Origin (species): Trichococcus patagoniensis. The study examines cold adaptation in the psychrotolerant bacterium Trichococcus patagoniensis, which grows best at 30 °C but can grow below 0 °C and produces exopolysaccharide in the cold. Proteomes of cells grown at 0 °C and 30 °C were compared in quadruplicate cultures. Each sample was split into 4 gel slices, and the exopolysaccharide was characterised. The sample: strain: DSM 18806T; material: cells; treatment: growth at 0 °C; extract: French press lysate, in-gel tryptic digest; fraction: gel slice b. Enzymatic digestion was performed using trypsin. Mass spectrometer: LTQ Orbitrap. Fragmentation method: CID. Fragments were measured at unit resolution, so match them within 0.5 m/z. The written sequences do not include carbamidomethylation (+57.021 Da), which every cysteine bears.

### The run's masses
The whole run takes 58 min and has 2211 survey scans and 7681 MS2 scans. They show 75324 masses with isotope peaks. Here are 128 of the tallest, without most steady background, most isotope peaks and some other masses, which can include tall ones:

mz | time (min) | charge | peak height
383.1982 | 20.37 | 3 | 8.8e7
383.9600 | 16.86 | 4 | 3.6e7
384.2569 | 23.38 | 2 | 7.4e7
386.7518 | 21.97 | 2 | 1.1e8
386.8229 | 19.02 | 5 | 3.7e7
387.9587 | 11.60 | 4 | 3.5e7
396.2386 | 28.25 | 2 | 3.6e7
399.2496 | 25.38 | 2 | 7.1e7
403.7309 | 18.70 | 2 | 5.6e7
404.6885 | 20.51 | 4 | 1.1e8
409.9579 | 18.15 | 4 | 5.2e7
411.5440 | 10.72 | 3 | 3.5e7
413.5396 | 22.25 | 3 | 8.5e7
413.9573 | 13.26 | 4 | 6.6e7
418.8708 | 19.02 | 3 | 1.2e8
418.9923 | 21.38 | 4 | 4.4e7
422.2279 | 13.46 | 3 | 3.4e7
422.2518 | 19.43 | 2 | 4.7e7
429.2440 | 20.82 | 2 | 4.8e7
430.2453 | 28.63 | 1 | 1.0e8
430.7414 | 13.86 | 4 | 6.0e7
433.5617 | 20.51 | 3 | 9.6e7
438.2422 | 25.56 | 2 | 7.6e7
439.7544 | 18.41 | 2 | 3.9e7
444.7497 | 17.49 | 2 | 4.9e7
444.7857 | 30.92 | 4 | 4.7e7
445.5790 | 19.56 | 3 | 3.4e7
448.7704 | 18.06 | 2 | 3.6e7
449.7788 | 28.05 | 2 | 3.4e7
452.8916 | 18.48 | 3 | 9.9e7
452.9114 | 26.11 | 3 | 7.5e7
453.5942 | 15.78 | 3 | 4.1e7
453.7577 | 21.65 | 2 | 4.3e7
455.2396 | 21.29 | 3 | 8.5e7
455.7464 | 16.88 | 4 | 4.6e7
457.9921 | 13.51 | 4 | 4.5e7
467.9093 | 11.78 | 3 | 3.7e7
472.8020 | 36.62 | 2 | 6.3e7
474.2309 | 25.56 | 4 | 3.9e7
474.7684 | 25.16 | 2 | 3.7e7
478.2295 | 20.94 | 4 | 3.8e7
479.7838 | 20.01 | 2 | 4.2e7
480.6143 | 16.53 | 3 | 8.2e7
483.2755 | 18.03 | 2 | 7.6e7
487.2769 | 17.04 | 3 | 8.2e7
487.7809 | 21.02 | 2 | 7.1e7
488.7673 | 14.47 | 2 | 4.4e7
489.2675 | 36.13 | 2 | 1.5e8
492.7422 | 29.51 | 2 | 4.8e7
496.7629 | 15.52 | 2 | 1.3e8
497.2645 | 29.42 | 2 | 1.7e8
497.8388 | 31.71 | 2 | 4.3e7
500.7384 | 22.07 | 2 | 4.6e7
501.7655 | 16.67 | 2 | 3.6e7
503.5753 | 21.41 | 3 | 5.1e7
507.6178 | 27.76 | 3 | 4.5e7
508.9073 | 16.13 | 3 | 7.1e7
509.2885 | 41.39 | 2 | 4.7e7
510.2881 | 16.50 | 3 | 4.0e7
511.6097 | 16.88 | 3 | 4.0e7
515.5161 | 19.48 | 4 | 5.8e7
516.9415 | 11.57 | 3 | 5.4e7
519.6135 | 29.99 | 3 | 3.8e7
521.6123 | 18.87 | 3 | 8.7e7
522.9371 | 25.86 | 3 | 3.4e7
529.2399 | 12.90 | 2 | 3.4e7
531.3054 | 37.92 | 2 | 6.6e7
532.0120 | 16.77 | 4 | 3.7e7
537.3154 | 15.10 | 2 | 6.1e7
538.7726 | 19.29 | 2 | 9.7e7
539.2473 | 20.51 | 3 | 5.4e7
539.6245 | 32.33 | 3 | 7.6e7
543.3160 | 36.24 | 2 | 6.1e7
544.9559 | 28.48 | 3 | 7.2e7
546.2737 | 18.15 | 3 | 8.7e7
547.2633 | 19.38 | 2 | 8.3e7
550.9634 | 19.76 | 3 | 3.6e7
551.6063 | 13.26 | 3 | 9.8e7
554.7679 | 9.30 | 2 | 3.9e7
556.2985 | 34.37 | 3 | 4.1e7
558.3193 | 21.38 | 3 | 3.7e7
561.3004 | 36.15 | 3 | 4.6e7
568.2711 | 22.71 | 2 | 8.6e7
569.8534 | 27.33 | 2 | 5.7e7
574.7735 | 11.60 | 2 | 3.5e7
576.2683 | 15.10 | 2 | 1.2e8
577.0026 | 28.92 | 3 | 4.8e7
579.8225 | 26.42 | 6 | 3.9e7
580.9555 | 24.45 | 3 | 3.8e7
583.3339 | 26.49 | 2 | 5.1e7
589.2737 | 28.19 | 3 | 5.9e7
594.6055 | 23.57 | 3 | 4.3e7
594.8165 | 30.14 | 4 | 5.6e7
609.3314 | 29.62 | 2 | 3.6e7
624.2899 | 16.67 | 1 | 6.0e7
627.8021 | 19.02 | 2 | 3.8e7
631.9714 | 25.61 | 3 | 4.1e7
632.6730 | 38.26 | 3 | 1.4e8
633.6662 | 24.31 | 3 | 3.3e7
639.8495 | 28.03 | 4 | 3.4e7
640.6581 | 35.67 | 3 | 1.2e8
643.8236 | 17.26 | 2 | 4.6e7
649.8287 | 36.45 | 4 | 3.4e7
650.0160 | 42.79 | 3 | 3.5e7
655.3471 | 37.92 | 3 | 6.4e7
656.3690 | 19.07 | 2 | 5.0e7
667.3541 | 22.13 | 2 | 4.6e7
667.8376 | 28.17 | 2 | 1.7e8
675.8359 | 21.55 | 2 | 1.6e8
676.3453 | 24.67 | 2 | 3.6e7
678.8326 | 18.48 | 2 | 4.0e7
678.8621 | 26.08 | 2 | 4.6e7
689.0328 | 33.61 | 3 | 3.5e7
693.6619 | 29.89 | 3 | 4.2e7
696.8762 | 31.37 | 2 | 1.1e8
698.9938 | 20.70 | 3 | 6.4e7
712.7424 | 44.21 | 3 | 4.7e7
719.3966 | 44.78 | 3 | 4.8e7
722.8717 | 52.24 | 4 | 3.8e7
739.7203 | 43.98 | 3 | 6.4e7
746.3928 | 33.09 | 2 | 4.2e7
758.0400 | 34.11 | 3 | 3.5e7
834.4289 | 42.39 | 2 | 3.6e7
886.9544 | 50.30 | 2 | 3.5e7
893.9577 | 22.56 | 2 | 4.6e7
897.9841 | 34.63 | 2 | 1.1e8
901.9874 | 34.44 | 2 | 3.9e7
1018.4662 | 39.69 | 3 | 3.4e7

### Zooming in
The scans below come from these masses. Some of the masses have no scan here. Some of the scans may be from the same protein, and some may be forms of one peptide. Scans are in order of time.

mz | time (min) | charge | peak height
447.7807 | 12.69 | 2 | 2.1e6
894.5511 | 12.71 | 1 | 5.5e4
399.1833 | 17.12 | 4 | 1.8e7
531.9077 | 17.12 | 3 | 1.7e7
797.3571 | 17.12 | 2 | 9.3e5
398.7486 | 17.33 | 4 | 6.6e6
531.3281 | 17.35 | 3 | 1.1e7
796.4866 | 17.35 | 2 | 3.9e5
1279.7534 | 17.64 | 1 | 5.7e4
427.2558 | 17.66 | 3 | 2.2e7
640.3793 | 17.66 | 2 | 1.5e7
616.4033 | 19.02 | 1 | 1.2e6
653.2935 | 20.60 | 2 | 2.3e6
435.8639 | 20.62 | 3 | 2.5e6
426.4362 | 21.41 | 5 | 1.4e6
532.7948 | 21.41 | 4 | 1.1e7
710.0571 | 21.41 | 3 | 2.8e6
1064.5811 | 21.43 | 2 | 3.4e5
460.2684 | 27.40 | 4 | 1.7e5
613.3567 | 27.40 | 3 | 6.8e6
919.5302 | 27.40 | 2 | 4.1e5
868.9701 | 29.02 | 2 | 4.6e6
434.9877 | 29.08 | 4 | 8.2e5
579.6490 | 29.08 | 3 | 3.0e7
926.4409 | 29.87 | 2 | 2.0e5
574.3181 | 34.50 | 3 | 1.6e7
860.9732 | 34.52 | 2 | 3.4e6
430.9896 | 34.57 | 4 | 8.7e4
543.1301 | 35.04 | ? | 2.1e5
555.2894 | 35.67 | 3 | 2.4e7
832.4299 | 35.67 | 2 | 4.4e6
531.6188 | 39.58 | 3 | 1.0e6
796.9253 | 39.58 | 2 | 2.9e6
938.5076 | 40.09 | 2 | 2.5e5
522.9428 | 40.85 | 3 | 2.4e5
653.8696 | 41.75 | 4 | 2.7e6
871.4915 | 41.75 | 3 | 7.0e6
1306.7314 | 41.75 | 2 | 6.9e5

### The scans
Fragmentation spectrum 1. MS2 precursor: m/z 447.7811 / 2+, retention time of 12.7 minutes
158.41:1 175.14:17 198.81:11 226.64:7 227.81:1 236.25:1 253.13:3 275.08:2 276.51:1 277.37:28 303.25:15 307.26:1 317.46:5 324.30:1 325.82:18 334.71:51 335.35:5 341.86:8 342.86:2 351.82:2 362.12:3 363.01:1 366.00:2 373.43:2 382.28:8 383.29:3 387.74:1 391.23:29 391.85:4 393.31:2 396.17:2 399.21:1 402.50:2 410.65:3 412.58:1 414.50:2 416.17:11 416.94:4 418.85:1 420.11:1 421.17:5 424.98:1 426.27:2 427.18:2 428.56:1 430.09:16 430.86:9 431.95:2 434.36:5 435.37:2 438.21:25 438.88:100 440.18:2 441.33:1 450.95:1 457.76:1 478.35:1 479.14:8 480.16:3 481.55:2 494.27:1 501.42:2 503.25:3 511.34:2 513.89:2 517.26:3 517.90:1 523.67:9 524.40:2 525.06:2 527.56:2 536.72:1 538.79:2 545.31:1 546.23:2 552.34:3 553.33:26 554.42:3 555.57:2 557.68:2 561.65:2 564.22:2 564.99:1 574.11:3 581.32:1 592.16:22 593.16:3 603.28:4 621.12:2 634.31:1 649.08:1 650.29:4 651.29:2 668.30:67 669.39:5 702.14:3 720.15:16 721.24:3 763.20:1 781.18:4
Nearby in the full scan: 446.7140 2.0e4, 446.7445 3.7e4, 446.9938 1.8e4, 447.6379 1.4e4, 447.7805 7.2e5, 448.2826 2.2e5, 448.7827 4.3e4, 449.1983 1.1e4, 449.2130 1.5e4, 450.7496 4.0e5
Best hit: LLDHIKR 0.98
Source protein: DEAD-box ATP-dependent RNA helicase CshA (cshA, A0A2T5IF61)
What each peak is:
y1	175.14
y2	303.25
y3	416.17
y4	553.33
y4^2+	277.37
y5	668.30
y5^2+	334.71
y6^2+	391.23
b3	341.86
b4	479.14
b5	592.16
b6	720.15
y5-H2O	650.29
y5-H2O^2+	325.82
prec-H2O^2+	438.88
b4 isotope	480.16
y4 isotope	554.42
b5 isotope	593.16
y5-H2O isotope	651.29
y5 isotope	669.39
b6 isotope	721.24

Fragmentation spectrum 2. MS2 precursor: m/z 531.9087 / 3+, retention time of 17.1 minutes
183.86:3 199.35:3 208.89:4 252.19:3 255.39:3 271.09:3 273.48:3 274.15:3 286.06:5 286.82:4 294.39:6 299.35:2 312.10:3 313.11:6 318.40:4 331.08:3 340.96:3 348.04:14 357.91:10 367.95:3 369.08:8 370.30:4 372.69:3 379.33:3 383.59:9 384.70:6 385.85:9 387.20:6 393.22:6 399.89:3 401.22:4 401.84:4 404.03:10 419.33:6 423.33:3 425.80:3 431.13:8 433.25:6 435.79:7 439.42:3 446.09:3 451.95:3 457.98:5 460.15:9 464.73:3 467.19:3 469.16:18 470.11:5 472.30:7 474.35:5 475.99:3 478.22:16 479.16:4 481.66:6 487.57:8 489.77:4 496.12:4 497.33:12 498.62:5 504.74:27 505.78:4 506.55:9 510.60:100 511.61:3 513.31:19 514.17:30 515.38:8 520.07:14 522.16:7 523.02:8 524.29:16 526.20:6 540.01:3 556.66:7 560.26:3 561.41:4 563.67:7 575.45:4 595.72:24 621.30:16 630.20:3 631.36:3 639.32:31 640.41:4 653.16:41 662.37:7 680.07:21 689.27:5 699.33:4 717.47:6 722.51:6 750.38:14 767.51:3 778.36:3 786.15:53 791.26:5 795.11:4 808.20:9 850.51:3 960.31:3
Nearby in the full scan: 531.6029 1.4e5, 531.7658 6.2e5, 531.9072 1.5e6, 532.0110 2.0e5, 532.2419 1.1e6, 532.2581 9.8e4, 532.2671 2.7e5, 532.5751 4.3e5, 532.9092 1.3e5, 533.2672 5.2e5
Best hit: CKDFEKFDTM(ox)TR 0.99
Source protein: DEAD-box ATP-dependent RNA helicase CshA (cshA, A0A2T5IF61)
What each peak is:
y4	524.29
y5	639.32
y6	786.15
y9^2+	595.72
y10^2+	653.16
b3	404.03
b5	680.07
b6	808.20
b7^2+	478.22
y8-H2O^2+	513.31
b7-H2O^2+	469.16
y5 isotope	640.41

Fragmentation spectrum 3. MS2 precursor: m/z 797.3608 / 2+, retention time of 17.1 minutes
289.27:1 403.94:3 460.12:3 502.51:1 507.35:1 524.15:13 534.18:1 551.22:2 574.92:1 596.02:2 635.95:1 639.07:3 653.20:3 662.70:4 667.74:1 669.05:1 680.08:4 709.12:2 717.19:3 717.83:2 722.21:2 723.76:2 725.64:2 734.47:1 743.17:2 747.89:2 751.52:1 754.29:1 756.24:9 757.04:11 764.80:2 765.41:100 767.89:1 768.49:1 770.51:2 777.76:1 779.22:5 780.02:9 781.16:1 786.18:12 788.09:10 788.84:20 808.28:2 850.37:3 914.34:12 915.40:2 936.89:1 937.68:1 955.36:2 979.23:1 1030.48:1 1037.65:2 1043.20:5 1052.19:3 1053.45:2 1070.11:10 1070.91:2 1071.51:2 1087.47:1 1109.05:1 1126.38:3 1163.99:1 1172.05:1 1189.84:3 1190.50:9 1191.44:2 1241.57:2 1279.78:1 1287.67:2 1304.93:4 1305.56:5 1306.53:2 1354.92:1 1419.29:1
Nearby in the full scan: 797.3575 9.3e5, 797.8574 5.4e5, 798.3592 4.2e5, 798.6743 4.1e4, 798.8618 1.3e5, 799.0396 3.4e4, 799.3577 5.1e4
Same neutral mass as scan 2, at another charge and at about the same time. Shared peaks include scan 2's b3, b5, y4, y5, y6 and y10^2+.
Best hit: CKDFEKFDTM(ox)TR 0.99
Source protein: DEAD-box ATP-dependent RNA helicase CshA (cshA, A0A2T5IF61)
What each peak is:
y4	524.15
y5	639.07
y6	786.18
y7	914.34
y8	1043.20
y9	1190.50
y10	1305.56
y10^2+	653.20
y11^2+	717.19
b3	403.94
b5	680.08
b7	955.36
b8	1070.11
b8-H2O	1052.19
b8-NH3	1053.45
prec-H2O^2+	788.09
y7 isotope	915.40
y9 isotope	1191.44
y10 isotope	1306.53

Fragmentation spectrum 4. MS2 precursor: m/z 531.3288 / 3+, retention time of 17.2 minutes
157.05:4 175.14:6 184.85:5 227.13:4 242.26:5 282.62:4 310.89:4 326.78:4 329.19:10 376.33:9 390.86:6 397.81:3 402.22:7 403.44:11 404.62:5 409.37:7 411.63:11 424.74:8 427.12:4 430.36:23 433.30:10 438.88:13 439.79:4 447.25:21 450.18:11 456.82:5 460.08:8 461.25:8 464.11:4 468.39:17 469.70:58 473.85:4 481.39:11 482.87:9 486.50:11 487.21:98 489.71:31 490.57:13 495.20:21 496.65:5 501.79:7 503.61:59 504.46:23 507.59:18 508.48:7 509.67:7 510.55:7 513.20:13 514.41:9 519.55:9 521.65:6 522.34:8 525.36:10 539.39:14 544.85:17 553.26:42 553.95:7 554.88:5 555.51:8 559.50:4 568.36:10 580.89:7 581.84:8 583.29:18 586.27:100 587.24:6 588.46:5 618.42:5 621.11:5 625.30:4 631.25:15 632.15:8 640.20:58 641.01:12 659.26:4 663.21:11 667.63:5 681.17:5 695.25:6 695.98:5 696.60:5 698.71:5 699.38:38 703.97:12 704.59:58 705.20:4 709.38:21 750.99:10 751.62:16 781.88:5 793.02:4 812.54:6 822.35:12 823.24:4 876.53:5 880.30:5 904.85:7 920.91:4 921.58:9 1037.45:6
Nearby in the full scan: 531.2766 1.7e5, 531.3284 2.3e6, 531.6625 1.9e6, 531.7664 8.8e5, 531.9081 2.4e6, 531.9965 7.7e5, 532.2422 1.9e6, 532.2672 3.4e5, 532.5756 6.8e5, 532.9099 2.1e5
Best hit: ALKNKPQIIVGTPGR 0.99
Source protein: DEAD-box ATP-dependent RNA helicase CshA (cshA, A0A2T5IF61)
What each peak is:
y1	175.14
y3	329.19
y4	430.36
y5	487.21
y6	586.27
y7	699.38
y8	812.54
y10	1037.45
y10^2+	519.55
y11^2+	583.29
y12^2+	640.20
y13^2+	704.59
b5	555.51
b7^2+	390.86
b8^2+	447.25
b9^2+	503.61
b10^2+	553.26
b11^2+	581.84
b14^2+	709.38
y6-H2O	568.36
prec-H2O^3+	525.36
y6 isotope	587.24

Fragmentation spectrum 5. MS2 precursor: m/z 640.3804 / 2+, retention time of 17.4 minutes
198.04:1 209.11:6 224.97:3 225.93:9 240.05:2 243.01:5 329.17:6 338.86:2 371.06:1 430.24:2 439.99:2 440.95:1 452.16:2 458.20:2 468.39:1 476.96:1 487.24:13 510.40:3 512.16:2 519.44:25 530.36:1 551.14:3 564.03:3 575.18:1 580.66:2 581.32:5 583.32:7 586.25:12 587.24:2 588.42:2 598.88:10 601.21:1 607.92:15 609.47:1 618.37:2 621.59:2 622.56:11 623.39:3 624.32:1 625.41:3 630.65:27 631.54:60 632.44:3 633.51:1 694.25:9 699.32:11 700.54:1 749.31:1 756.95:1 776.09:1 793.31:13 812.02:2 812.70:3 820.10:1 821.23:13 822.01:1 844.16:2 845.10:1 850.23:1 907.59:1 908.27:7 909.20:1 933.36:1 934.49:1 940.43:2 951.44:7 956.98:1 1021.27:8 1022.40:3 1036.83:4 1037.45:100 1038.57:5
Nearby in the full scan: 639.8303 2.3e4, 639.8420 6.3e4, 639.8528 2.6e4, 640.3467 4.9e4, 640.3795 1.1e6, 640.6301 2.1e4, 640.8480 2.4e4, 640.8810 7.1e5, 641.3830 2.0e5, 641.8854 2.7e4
Against scan 4, the neutral mass is about 312.22 Da lighter. Shared peaks include that scan's y3, y4, y5, y6, y7, y10, y10^2+ and y11^2+. Shifted by that mass: that scan's b5 to 243.01 (b2 here).
Best hit: NKPQIIVGTPGR 0.99
Source protein: DEAD-box ATP-dependent RNA helicase CshA (cshA, A0A2T5IF61)
What each peak is:
y3	329.17
y4	430.24
y5	487.24
y6	586.25
y7	699.32
y10	1037.45
y10^2+	519.44
y11^2+	583.32
b2	243.01
b5	581.32
b6	694.25
b7	793.31
b9	951.44
b2-H2O	224.97
b2-NH3	225.93
b5-NH3	564.03
prec-H2O^2+	631.54
y6 isotope	587.24
y10 isotope	1038.57

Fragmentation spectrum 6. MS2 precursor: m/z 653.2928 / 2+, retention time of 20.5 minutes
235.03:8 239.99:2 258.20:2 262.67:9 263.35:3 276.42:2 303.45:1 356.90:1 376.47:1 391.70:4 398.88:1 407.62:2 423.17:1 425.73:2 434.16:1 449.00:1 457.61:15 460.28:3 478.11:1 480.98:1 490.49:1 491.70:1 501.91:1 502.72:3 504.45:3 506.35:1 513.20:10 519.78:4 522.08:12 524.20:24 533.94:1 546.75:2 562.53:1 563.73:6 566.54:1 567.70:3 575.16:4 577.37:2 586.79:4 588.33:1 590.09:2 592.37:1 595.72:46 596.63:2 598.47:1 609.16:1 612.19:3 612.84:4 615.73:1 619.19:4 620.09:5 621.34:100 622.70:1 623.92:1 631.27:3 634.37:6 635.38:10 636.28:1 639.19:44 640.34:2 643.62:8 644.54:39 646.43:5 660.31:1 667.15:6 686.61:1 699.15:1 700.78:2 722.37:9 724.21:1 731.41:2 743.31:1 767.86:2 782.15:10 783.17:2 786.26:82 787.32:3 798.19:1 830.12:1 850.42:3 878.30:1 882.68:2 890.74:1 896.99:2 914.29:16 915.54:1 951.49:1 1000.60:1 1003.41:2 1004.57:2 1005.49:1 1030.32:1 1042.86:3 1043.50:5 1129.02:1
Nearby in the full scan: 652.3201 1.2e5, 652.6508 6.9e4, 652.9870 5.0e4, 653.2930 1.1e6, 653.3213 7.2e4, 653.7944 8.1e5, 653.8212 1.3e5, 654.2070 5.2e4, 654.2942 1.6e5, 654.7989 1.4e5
Against scan 2, this peptide measures about 288.13 Da lighter. Shared peaks include scan 2's y4, y5, y6 and y9^2+.
Best hit: DFEKFDTM(ox)TR 0.99
Source protein: DEAD-box ATP-dependent RNA helicase CshA (cshA, A0A2T5IF61)
What each peak is:
y4	524.20
y5	639.19
y6	786.26
y7	914.29
y7^2+	457.61
y8	1043.50
y8^2+	522.08
y9^2+	595.72
b2	262.67
b5	667.15
b6	782.15
y8-H2O^2+	513.20
a2	235.03
prec-H2O^2+	644.54
y5 isotope	640.34
b6 isotope	783.17
y6 isotope	787.32

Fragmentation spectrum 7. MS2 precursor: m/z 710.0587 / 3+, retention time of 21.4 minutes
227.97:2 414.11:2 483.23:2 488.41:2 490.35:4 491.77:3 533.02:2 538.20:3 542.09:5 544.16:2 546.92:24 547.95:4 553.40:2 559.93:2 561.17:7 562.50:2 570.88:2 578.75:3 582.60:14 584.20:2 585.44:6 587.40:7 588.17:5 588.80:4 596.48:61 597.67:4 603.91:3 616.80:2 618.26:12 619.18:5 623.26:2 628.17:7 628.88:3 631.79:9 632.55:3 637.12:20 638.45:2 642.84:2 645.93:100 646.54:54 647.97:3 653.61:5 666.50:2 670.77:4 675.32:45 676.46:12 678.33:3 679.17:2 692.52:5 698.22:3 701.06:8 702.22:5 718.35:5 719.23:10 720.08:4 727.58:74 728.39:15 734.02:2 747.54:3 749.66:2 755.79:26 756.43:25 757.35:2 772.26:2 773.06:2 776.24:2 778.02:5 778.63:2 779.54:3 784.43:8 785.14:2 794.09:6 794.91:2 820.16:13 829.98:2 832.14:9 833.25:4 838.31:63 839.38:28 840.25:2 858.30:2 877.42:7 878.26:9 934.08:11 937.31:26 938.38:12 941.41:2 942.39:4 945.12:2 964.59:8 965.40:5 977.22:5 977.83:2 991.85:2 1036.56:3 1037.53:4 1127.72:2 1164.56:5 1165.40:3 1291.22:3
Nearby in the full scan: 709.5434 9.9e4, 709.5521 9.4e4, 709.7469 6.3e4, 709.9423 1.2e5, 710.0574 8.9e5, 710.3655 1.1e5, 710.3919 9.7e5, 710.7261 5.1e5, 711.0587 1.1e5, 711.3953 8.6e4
Best hit: LGKDKHVSVQVVYGGADISR 0.99
Source protein: DEAD-box ATP-dependent RNA helicase CshA (cshA, A0A2T5IF61)
What each peak is:
y4	490.35
y5	561.17
y6	618.26
y7	675.32
y8	838.31
y9	937.31
y10	1036.56
y11	1164.56
y11^2+	582.60
b4	414.11
b9	964.59
b10^2+	546.92
b11^2+	596.48
b12^2+	645.93
b13^2+	727.58
b14^2+	755.79
b15^2+	784.43
b16^2+	820.16
b17^2+	877.42
b18^2+	934.08
y6 isotope	619.18
y7 isotope	676.46
y8 isotope	839.38
y9 isotope	938.38
b9 isotope	965.40
y11 isotope	1165.40

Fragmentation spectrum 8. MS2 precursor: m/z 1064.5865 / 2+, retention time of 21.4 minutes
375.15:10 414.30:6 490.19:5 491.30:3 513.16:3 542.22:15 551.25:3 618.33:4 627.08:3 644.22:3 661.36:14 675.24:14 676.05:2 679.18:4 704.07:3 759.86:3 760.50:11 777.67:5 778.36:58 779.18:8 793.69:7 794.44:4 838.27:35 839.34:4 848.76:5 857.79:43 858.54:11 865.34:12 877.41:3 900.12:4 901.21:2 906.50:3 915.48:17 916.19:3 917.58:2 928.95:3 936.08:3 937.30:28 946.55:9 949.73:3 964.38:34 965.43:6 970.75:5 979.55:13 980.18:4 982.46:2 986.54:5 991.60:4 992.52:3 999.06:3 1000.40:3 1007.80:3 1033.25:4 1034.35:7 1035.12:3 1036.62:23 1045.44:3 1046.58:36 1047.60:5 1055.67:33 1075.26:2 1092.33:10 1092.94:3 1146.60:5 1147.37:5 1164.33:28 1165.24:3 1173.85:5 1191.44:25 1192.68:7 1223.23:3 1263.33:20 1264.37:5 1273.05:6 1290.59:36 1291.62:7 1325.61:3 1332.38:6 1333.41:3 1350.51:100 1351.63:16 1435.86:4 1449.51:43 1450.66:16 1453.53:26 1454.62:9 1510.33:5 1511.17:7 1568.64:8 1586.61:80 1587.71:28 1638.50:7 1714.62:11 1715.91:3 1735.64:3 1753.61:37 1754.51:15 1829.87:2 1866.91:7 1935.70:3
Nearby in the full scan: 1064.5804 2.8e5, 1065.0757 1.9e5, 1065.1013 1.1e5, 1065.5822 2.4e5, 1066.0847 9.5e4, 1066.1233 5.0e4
Same neutral mass as scan 7, at another charge and at about the same time. Shared peaks include scan 7's b9, y4, y6, y7, y8, y9, y10 and y11.
Best hit: LGKDKHVSVQVVYGGADISR 0.99
Source protein: DEAD-box ATP-dependent RNA helicase CshA (cshA, A0A2T5IF61)
What each peak is:
y3	375.15
y4	490.19
y6	618.33
y7	675.24
y8	838.27
y9	937.30
y10	1036.62
y11	1164.33
y12	1263.33
y13	1350.51
y14	1449.51
y15	1586.61
y16	1714.62
y16^2+	857.79
y17	1829.87
y17^2+	915.48
y18^2+	979.55
b5	542.22
b6	679.18
b7	778.36
b8	865.34
b9	964.38
b10	1092.33
b11	1191.44
b12	1290.59
b13	1453.53
b17	1753.61
b18	1866.91
y11-NH3	1147.37
y13-H2O	1332.38
y15-H2O	1568.64
b6-H2O	661.36
b7-H2O	760.50
b9-H2O	946.55
b17-H2O	1735.64
prec-H2O^2+	1055.67
y7 isotope	676.05
b7 isotope	779.18
y8 isotope	839.34
b9 isotope	965.43
y11 isotope	1165.24
y12 isotope	1264.37
b12 isotope	1291.62
y13 isotope	1351.63
y14 isotope	1450.66
b13 isotope	1454.62
y15 isotope	1587.71
b17 isotope	1754.51

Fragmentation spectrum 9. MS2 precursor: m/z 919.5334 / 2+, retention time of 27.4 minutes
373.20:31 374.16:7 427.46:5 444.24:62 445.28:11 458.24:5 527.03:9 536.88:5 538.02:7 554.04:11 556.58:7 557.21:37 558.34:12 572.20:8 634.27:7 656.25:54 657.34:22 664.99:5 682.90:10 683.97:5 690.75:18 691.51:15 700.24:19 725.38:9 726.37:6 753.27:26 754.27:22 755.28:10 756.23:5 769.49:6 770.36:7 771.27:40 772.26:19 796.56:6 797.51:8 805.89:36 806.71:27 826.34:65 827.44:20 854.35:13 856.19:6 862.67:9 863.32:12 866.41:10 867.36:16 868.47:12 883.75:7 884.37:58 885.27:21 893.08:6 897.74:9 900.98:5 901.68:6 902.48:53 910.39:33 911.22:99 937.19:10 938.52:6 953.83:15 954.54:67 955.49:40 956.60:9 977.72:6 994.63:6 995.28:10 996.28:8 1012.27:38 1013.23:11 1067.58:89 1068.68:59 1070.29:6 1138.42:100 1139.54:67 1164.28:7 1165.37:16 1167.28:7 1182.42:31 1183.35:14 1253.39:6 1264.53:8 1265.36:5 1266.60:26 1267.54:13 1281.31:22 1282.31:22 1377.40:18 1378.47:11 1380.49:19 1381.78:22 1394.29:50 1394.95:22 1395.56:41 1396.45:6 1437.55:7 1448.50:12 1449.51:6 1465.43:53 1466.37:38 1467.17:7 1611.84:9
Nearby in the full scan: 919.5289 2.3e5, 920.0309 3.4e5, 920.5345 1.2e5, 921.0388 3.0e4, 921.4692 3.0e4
Best hit: INTENKAIQGIVIAPTR 0.99
Source protein: DEAD-box ATP-dependent RNA helicase CshA (cshA, A0A2T5IF61)
What each peak is:
y3	373.20
y4	444.24
y5	557.21
y6	656.25
y7	769.49
y8	826.34
y9	954.54
y10	1067.58
y11	1138.42
y12	1266.60
y13	1380.49
y13^2+	690.75
y15^2+	805.89
b4	458.24
b5	572.20
b6	700.24
b7	771.27
b8	884.37
b9	1012.27
b11	1182.42
b5-H2O	554.04
b7-H2O	753.27
b8-H2O	866.41
b8-NH3	867.36
b9-NH3	995.28
b11-NH3	1165.37
b12-NH3	1264.53
prec-H2O^2+	910.39
prec-NH3^2+	911.22
y3 isotope	374.16
y4 isotope	445.28
y5 isotope	558.34
y6 isotope	657.34
b7 isotope	772.26
y8 isotope	827.44
b8 isotope	885.27
y9 isotope	955.49
b9-NH3 isotope	996.28
b9 isotope	1013.23
y10 isotope	1068.68
y11 isotope	1139.54
b11 isotope	1183.35
b12-NH3 isotope	1265.36
y12 isotope	1267.54

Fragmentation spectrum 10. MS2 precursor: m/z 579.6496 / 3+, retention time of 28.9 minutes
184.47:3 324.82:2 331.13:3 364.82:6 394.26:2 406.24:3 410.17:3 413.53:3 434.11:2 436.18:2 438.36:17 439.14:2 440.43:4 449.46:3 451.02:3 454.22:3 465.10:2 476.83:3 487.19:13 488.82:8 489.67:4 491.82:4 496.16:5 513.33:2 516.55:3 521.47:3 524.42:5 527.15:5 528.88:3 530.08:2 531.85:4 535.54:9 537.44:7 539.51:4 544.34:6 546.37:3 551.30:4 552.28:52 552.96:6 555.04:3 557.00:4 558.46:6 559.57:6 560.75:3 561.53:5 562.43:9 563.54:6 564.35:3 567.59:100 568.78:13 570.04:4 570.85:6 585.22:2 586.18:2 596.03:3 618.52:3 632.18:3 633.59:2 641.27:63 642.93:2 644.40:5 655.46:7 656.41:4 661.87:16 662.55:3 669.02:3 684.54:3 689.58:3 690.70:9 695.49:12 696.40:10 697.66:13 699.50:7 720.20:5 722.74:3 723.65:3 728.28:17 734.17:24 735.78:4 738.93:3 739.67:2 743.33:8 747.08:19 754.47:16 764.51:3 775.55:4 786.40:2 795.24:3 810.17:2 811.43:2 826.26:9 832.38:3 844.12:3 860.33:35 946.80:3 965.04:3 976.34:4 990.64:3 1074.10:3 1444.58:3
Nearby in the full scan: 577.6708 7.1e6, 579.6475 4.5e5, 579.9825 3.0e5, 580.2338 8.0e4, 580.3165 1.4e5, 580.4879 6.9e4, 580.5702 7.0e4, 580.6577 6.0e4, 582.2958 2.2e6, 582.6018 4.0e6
Best hit: QTLLFSATM(ox)PDQIKK 0.99
Source protein: DEAD-box ATP-dependent RNA helicase CshA (cshA, A0A2T5IF61)
What each peak is:
y6	728.28
y8^2+	488.82
y9^2+	524.42
y10^2+	567.59
y11^2+	641.27
y12^2+	697.66
y13^2+	754.47
b7-H2O	743.33
y7^2+ or b4-H2O	438.36

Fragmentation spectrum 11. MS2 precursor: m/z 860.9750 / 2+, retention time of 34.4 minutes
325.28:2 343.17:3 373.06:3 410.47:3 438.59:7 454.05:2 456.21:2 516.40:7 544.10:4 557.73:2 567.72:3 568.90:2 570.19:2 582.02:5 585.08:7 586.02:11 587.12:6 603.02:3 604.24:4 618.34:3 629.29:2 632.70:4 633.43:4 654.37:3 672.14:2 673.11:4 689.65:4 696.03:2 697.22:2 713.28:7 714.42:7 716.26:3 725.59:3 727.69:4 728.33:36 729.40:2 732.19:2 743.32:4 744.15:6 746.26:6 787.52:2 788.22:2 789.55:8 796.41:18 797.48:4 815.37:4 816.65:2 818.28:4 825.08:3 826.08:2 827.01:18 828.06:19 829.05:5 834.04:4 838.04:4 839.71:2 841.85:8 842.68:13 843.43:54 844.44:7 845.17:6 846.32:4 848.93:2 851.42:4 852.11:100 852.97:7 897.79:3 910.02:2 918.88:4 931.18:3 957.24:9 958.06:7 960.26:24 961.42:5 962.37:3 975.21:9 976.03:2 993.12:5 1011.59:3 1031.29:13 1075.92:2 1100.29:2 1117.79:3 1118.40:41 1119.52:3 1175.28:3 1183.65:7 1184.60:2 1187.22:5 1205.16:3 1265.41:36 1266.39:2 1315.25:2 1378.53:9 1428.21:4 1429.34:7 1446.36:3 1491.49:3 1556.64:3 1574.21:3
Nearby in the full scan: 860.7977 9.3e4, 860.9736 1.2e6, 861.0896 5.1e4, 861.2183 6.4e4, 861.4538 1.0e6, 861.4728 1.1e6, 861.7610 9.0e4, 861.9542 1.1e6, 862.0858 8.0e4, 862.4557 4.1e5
Best hit: QTLLFSATMPDQIKK 0.99
Source protein: DEAD-box ATP-dependent RNA helicase CshA (cshA, A0A2T5IF61)
What each peak is:
y6	728.33
y8	960.26
y9	1031.29
y10	1118.40
y11	1265.41
y12	1378.53
b3	343.17
b4	456.21
b5-H2O	585.08
b5-NH3	586.02
b6-H2O	672.14
b6-NH3	673.11
b7-H2O	743.32
b7-NH3	744.15
b8-NH3	845.17
b9-H2O	975.21
b14-H2O	1556.64
prec-H2O^2+	852.11
b5-NH3 isotope	587.12
y6 isotope	729.40
b8-NH3 isotope	846.32
y8 isotope	961.42
b9-H2O isotope	976.03
y10 isotope	1119.52
y11 isotope	1266.39

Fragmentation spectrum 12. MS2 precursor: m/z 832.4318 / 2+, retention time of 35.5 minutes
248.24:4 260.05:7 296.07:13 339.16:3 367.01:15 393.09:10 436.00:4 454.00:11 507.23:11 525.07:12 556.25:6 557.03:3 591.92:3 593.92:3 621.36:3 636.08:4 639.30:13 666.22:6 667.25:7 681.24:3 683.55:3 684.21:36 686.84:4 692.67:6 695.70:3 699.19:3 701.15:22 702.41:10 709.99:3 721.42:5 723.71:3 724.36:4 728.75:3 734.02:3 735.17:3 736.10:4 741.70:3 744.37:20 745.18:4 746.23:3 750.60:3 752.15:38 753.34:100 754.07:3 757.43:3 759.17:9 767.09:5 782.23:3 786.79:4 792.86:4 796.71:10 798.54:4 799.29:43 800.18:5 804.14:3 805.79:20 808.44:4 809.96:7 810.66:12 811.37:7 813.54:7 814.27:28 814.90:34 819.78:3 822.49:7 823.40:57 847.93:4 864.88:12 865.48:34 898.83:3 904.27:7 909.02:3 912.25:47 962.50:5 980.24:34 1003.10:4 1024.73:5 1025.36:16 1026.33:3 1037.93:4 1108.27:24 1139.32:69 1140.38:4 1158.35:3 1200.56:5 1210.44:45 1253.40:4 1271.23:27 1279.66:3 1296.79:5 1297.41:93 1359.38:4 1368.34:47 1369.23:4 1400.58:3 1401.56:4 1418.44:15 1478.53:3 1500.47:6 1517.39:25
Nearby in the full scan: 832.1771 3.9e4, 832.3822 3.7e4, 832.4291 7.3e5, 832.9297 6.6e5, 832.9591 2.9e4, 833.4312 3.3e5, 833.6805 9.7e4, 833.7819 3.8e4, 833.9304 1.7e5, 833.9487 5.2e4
Best hit: ASHASANLIDQYFVK 0.99
Source protein: DEAD-box ATP-dependent RNA helicase CshA (cshA, A0A2T5IF61)
What each peak is:
y3	393.09
y4	556.25
y5	684.21
y6	799.29
y7	912.25
y8	1025.36
y9	1139.32
y10	1210.44
y11	1297.41
y12	1368.34
y13^2+	753.34
y14^2+	796.71
b3	296.07
b4	367.01
b5	454.00
b6	525.07
b7	639.30
b8	752.15
b9	865.48
b10	980.24
b11	1108.27
b12	1271.23
b13	1418.44
b14	1517.39
b14^2+	759.17
y5-H2O	666.22
y6-NH3	782.23
y13-H2O^2+	744.37
b5-H2O	436.00
b6-H2O	507.23
b8-NH3	735.17
b12-H2O	1253.40
b13-H2O	1400.58
b13-NH3	1401.56
b14-NH3	1500.47
prec-H2O^2+	823.40
y6 isotope	800.18
y8 isotope	1026.33
y9 isotope	1140.38
y12 isotope	1369.23

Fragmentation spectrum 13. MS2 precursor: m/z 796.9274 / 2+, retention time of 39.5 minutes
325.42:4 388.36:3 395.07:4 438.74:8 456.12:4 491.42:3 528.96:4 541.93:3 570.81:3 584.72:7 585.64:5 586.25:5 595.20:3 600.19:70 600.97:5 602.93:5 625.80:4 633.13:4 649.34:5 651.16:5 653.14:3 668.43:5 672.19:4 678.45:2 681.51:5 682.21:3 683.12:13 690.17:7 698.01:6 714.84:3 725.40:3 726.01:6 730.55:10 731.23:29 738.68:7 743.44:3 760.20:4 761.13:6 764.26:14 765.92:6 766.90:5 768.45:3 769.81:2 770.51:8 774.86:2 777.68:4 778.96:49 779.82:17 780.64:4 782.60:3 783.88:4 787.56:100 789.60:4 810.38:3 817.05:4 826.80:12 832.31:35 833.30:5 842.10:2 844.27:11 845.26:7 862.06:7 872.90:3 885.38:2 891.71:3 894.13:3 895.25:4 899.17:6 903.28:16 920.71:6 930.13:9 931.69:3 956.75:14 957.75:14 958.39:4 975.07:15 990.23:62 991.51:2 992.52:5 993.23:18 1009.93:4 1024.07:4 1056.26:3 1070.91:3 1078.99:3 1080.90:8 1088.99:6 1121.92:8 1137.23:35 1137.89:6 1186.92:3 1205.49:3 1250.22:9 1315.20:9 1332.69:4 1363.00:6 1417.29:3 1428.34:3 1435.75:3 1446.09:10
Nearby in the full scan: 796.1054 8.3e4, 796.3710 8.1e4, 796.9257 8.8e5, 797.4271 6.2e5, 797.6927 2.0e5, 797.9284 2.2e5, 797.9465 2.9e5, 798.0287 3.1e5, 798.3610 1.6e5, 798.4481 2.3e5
Relative to scan 11, the neutral mass is about 128.10 Da lighter. The peaks in common include scan 11's b4. Shifted by that mass: scan 11's y6 to 600.19 (y5 here), y8 to 832.31 (y7 here), y9 to 903.28 (y8 here), y10 to 990.23 (y9 here), y11 to 1137.23 (y10 here).
Best hit: QTLLFSATMPDQIK 0.99
Source protein: DEAD-box ATP-dependent RNA helicase CshA (cshA, A0A2T5IF61)
What each peak is:
y5	600.19
y6	731.23
y7	832.31
y8	903.28
y9	990.23
y10	1137.23
y11	1250.22
b4	456.12
b6	690.17
b7	761.13
b9	993.23
b11	1205.49
b5-NH3	586.25
b6-H2O	672.19
b8-H2O	844.27
prec-H2O^2+	787.56
y7 isotope	833.30

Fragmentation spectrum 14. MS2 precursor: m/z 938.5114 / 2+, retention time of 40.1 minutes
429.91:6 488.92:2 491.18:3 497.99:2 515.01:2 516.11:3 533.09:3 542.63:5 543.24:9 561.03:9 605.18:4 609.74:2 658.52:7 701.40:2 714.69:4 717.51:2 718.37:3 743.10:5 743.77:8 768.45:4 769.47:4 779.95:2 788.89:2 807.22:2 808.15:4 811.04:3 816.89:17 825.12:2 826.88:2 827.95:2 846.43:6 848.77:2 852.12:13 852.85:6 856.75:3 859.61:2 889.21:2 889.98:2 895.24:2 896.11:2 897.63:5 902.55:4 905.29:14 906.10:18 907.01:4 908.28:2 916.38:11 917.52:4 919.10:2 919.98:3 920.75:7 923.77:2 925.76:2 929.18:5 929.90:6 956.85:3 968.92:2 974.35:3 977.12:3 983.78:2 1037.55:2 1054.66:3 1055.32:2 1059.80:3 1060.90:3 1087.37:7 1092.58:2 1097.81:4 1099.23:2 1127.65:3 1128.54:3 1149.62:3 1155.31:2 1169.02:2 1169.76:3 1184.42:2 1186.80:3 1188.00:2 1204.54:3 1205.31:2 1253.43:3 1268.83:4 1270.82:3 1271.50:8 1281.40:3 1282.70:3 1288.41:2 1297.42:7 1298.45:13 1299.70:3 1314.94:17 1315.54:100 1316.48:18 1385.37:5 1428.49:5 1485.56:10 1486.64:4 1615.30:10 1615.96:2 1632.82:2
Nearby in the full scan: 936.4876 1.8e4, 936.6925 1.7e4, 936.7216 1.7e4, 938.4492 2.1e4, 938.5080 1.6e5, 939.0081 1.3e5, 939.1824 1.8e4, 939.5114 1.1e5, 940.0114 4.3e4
Best hit: TAAFGLPMLQKINTENK 0.99
Source protein: DEAD-box ATP-dependent RNA helicase CshA (cshA, A0A2T5IF61)
What each peak is:
y4	491.18
y5	605.18
y7	846.43
y8	974.35
y9	1087.37
y11	1315.54
y12	1428.49
y13	1485.56
y14	1632.82
y14^2+	816.89
y15^2+	852.12
b6	561.03
b12	1271.50
y11-H2O	1297.42
y11-NH3	1298.45
b5-H2O	429.91
b6-H2O	543.24
b12-H2O	1253.43
a6	533.09
y11 isotope	1316.48

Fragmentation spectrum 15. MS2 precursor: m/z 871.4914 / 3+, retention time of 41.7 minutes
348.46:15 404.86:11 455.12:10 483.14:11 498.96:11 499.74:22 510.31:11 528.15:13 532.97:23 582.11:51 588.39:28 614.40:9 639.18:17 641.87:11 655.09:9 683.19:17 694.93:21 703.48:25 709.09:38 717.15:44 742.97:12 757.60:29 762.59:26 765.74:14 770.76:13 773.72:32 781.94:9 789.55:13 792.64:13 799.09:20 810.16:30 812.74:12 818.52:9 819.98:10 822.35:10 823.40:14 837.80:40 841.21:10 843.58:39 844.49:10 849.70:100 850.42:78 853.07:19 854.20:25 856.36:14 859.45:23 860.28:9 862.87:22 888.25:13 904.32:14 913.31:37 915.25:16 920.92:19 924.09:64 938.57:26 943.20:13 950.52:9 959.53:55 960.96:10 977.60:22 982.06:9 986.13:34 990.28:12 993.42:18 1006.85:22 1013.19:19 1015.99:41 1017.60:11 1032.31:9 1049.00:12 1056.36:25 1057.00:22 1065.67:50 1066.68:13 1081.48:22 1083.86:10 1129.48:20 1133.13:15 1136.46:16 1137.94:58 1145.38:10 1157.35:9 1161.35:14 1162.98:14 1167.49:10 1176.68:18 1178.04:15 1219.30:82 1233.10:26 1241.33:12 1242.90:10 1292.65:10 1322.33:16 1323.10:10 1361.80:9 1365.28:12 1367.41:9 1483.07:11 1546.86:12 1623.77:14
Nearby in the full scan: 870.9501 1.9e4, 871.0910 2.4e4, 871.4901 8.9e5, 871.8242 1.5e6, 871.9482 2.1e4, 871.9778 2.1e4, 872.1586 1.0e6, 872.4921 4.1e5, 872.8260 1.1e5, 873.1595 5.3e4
Best hit: AIQGIVIAPTRELAIQTQEELYR 0.99
Source protein: DEAD-box ATP-dependent RNA helicase CshA (cshA, A0A2T5IF61)
What each peak is:
y5	709.09
y7	938.57
y15^2+	924.09
y16^2+	959.53
y17^2+	1015.99
y18^2+	1065.67
b5	483.14
b6	582.11
b14^2+	717.15
b15	1546.86
b15^2+	773.72
b16^2+	837.80
b20^2+	1081.48
b21^2+	1137.94

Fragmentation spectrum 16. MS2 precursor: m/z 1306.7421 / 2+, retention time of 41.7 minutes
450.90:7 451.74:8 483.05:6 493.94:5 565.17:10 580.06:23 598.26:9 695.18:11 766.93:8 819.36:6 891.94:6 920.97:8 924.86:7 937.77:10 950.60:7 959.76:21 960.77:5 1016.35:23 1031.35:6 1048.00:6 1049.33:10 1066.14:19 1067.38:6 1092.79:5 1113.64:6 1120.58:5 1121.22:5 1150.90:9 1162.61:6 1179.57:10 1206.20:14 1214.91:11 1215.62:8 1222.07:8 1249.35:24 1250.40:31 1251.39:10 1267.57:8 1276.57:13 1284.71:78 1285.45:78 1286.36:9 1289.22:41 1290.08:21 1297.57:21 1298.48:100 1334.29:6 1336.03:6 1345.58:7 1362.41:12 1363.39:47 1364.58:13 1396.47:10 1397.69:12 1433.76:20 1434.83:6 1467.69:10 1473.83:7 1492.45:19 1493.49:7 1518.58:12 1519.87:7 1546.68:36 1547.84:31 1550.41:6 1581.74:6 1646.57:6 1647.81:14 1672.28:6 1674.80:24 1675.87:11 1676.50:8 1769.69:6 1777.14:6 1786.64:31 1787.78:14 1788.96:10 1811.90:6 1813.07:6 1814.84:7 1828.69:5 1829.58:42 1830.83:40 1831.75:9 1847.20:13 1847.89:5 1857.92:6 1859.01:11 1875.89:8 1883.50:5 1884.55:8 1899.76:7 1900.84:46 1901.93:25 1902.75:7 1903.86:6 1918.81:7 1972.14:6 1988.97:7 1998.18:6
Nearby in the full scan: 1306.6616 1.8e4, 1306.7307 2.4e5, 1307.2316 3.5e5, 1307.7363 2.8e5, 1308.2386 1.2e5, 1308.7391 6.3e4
The same neutral mass as scan 15, at another charge and at about the same time. Recurring here: scan 15's b5, b15 and y16^2+.
Best hit: AIQGIVIAPTRELAIQTQEELYR 0.99
Source protein: DEAD-box ATP-dependent RNA helicase CshA (cshA, A0A2T5IF61)
What each peak is:
y3	450.90
y4	580.06
y8	1066.14
y9	1179.57
y10	1250.40
y11	1363.39
y12	1492.45
y16^2+	959.76
y20^2+	1150.90
y21^2+	1214.91
b5	483.05
b7	695.18
b11	1120.58
b12	1249.35
b13	1362.41
b14	1433.76
b15	1546.68
b16	1674.80
y8-NH3	1049.33
y15-H2O	1828.69
y16-H2O	1899.76
b6-NH3	565.17
a18	1875.89
prec-H2O^2+	1297.57
prec-NH3^2+	1298.48
y10 isotope	1251.39
y11 isotope	1364.58
b14 isotope	1434.83
y12 isotope	1493.49
b15 isotope	1547.84
b16 isotope	1675.87

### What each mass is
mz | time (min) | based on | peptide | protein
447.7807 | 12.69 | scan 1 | LLDHIKR | cshA
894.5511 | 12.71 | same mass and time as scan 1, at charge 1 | LLDHIKR | cshA
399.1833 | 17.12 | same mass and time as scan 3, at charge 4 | CKDFEKFDTM(ox)TR | cshA
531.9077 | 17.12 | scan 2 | CKDFEKFDTM(ox)TR | cshA
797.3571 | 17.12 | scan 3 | CKDFEKFDTM(ox)TR | cshA
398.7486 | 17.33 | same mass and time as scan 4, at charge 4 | ALKNKPQIIVGTPGR | cshA
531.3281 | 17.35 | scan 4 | ALKNKPQIIVGTPGR | cshA
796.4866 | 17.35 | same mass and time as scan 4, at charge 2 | ALKNKPQIIVGTPGR | cshA
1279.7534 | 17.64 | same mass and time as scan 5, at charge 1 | NKPQIIVGTPGR | cshA
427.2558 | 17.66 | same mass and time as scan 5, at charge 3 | NKPQIIVGTPGR | cshA
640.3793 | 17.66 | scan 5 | NKPQIIVGTPGR | cshA
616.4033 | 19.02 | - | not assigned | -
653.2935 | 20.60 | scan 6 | DFEKFDTM(ox)TR | cshA
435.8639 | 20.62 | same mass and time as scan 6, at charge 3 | DFEKFDTM(ox)TR | cshA
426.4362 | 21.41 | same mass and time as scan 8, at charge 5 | LGKDKHVSVQVVYGGADISR | cshA
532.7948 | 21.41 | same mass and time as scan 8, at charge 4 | LGKDKHVSVQVVYGGADISR | cshA
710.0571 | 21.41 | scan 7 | LGKDKHVSVQVVYGGADISR | cshA
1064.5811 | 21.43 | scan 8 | LGKDKHVSVQVVYGGADISR | cshA
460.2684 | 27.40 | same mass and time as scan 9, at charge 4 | INTENKAIQGIVIAPTR | cshA
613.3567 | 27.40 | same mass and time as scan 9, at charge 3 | INTENKAIQGIVIAPTR | cshA
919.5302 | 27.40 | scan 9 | INTENKAIQGIVIAPTR | cshA
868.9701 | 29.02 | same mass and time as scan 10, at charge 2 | QTLLFSATM(ox)PDQIKK | cshA
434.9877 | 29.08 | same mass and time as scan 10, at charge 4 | QTLLFSATM(ox)PDQIKK | cshA
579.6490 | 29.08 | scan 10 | QTLLFSATM(ox)PDQIKK | cshA
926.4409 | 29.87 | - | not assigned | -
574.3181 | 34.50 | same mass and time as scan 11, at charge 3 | QTLLFSATMPDQIKK | cshA
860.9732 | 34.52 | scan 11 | QTLLFSATMPDQIKK | cshA
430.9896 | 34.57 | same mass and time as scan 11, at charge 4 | QTLLFSATMPDQIKK | cshA
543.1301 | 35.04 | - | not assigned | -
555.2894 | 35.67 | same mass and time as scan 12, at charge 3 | ASHASANLIDQYFVK | cshA
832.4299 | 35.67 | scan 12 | ASHASANLIDQYFVK | cshA
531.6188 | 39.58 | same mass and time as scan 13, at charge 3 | QTLLFSATMPDQIK | cshA
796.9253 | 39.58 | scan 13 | QTLLFSATMPDQIK | cshA
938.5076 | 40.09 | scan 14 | TAAFGLPMLQKINTENK | cshA
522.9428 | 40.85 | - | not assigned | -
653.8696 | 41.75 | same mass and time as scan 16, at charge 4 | AIQGIVIAPTRELAIQTQEELYR | cshA
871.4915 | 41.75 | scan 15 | AIQGIVIAPTRELAIQTQEELYR | cshA
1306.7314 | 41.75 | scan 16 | AIQGIVIAPTRELAIQTQEELYR | cshA

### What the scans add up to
- Scans 1, 2, 3, 4, 5, 6, 7, 8, 9, 10, 11, 12, 13, 14, 15 and 16: 12 peptides of DEAD-box ATP-dependent RNA helicase CshA (cshA, A0A2T5IF61). These scans cover residues 52-111, 115-136, 176-190 and 206-232 of its 524 residues.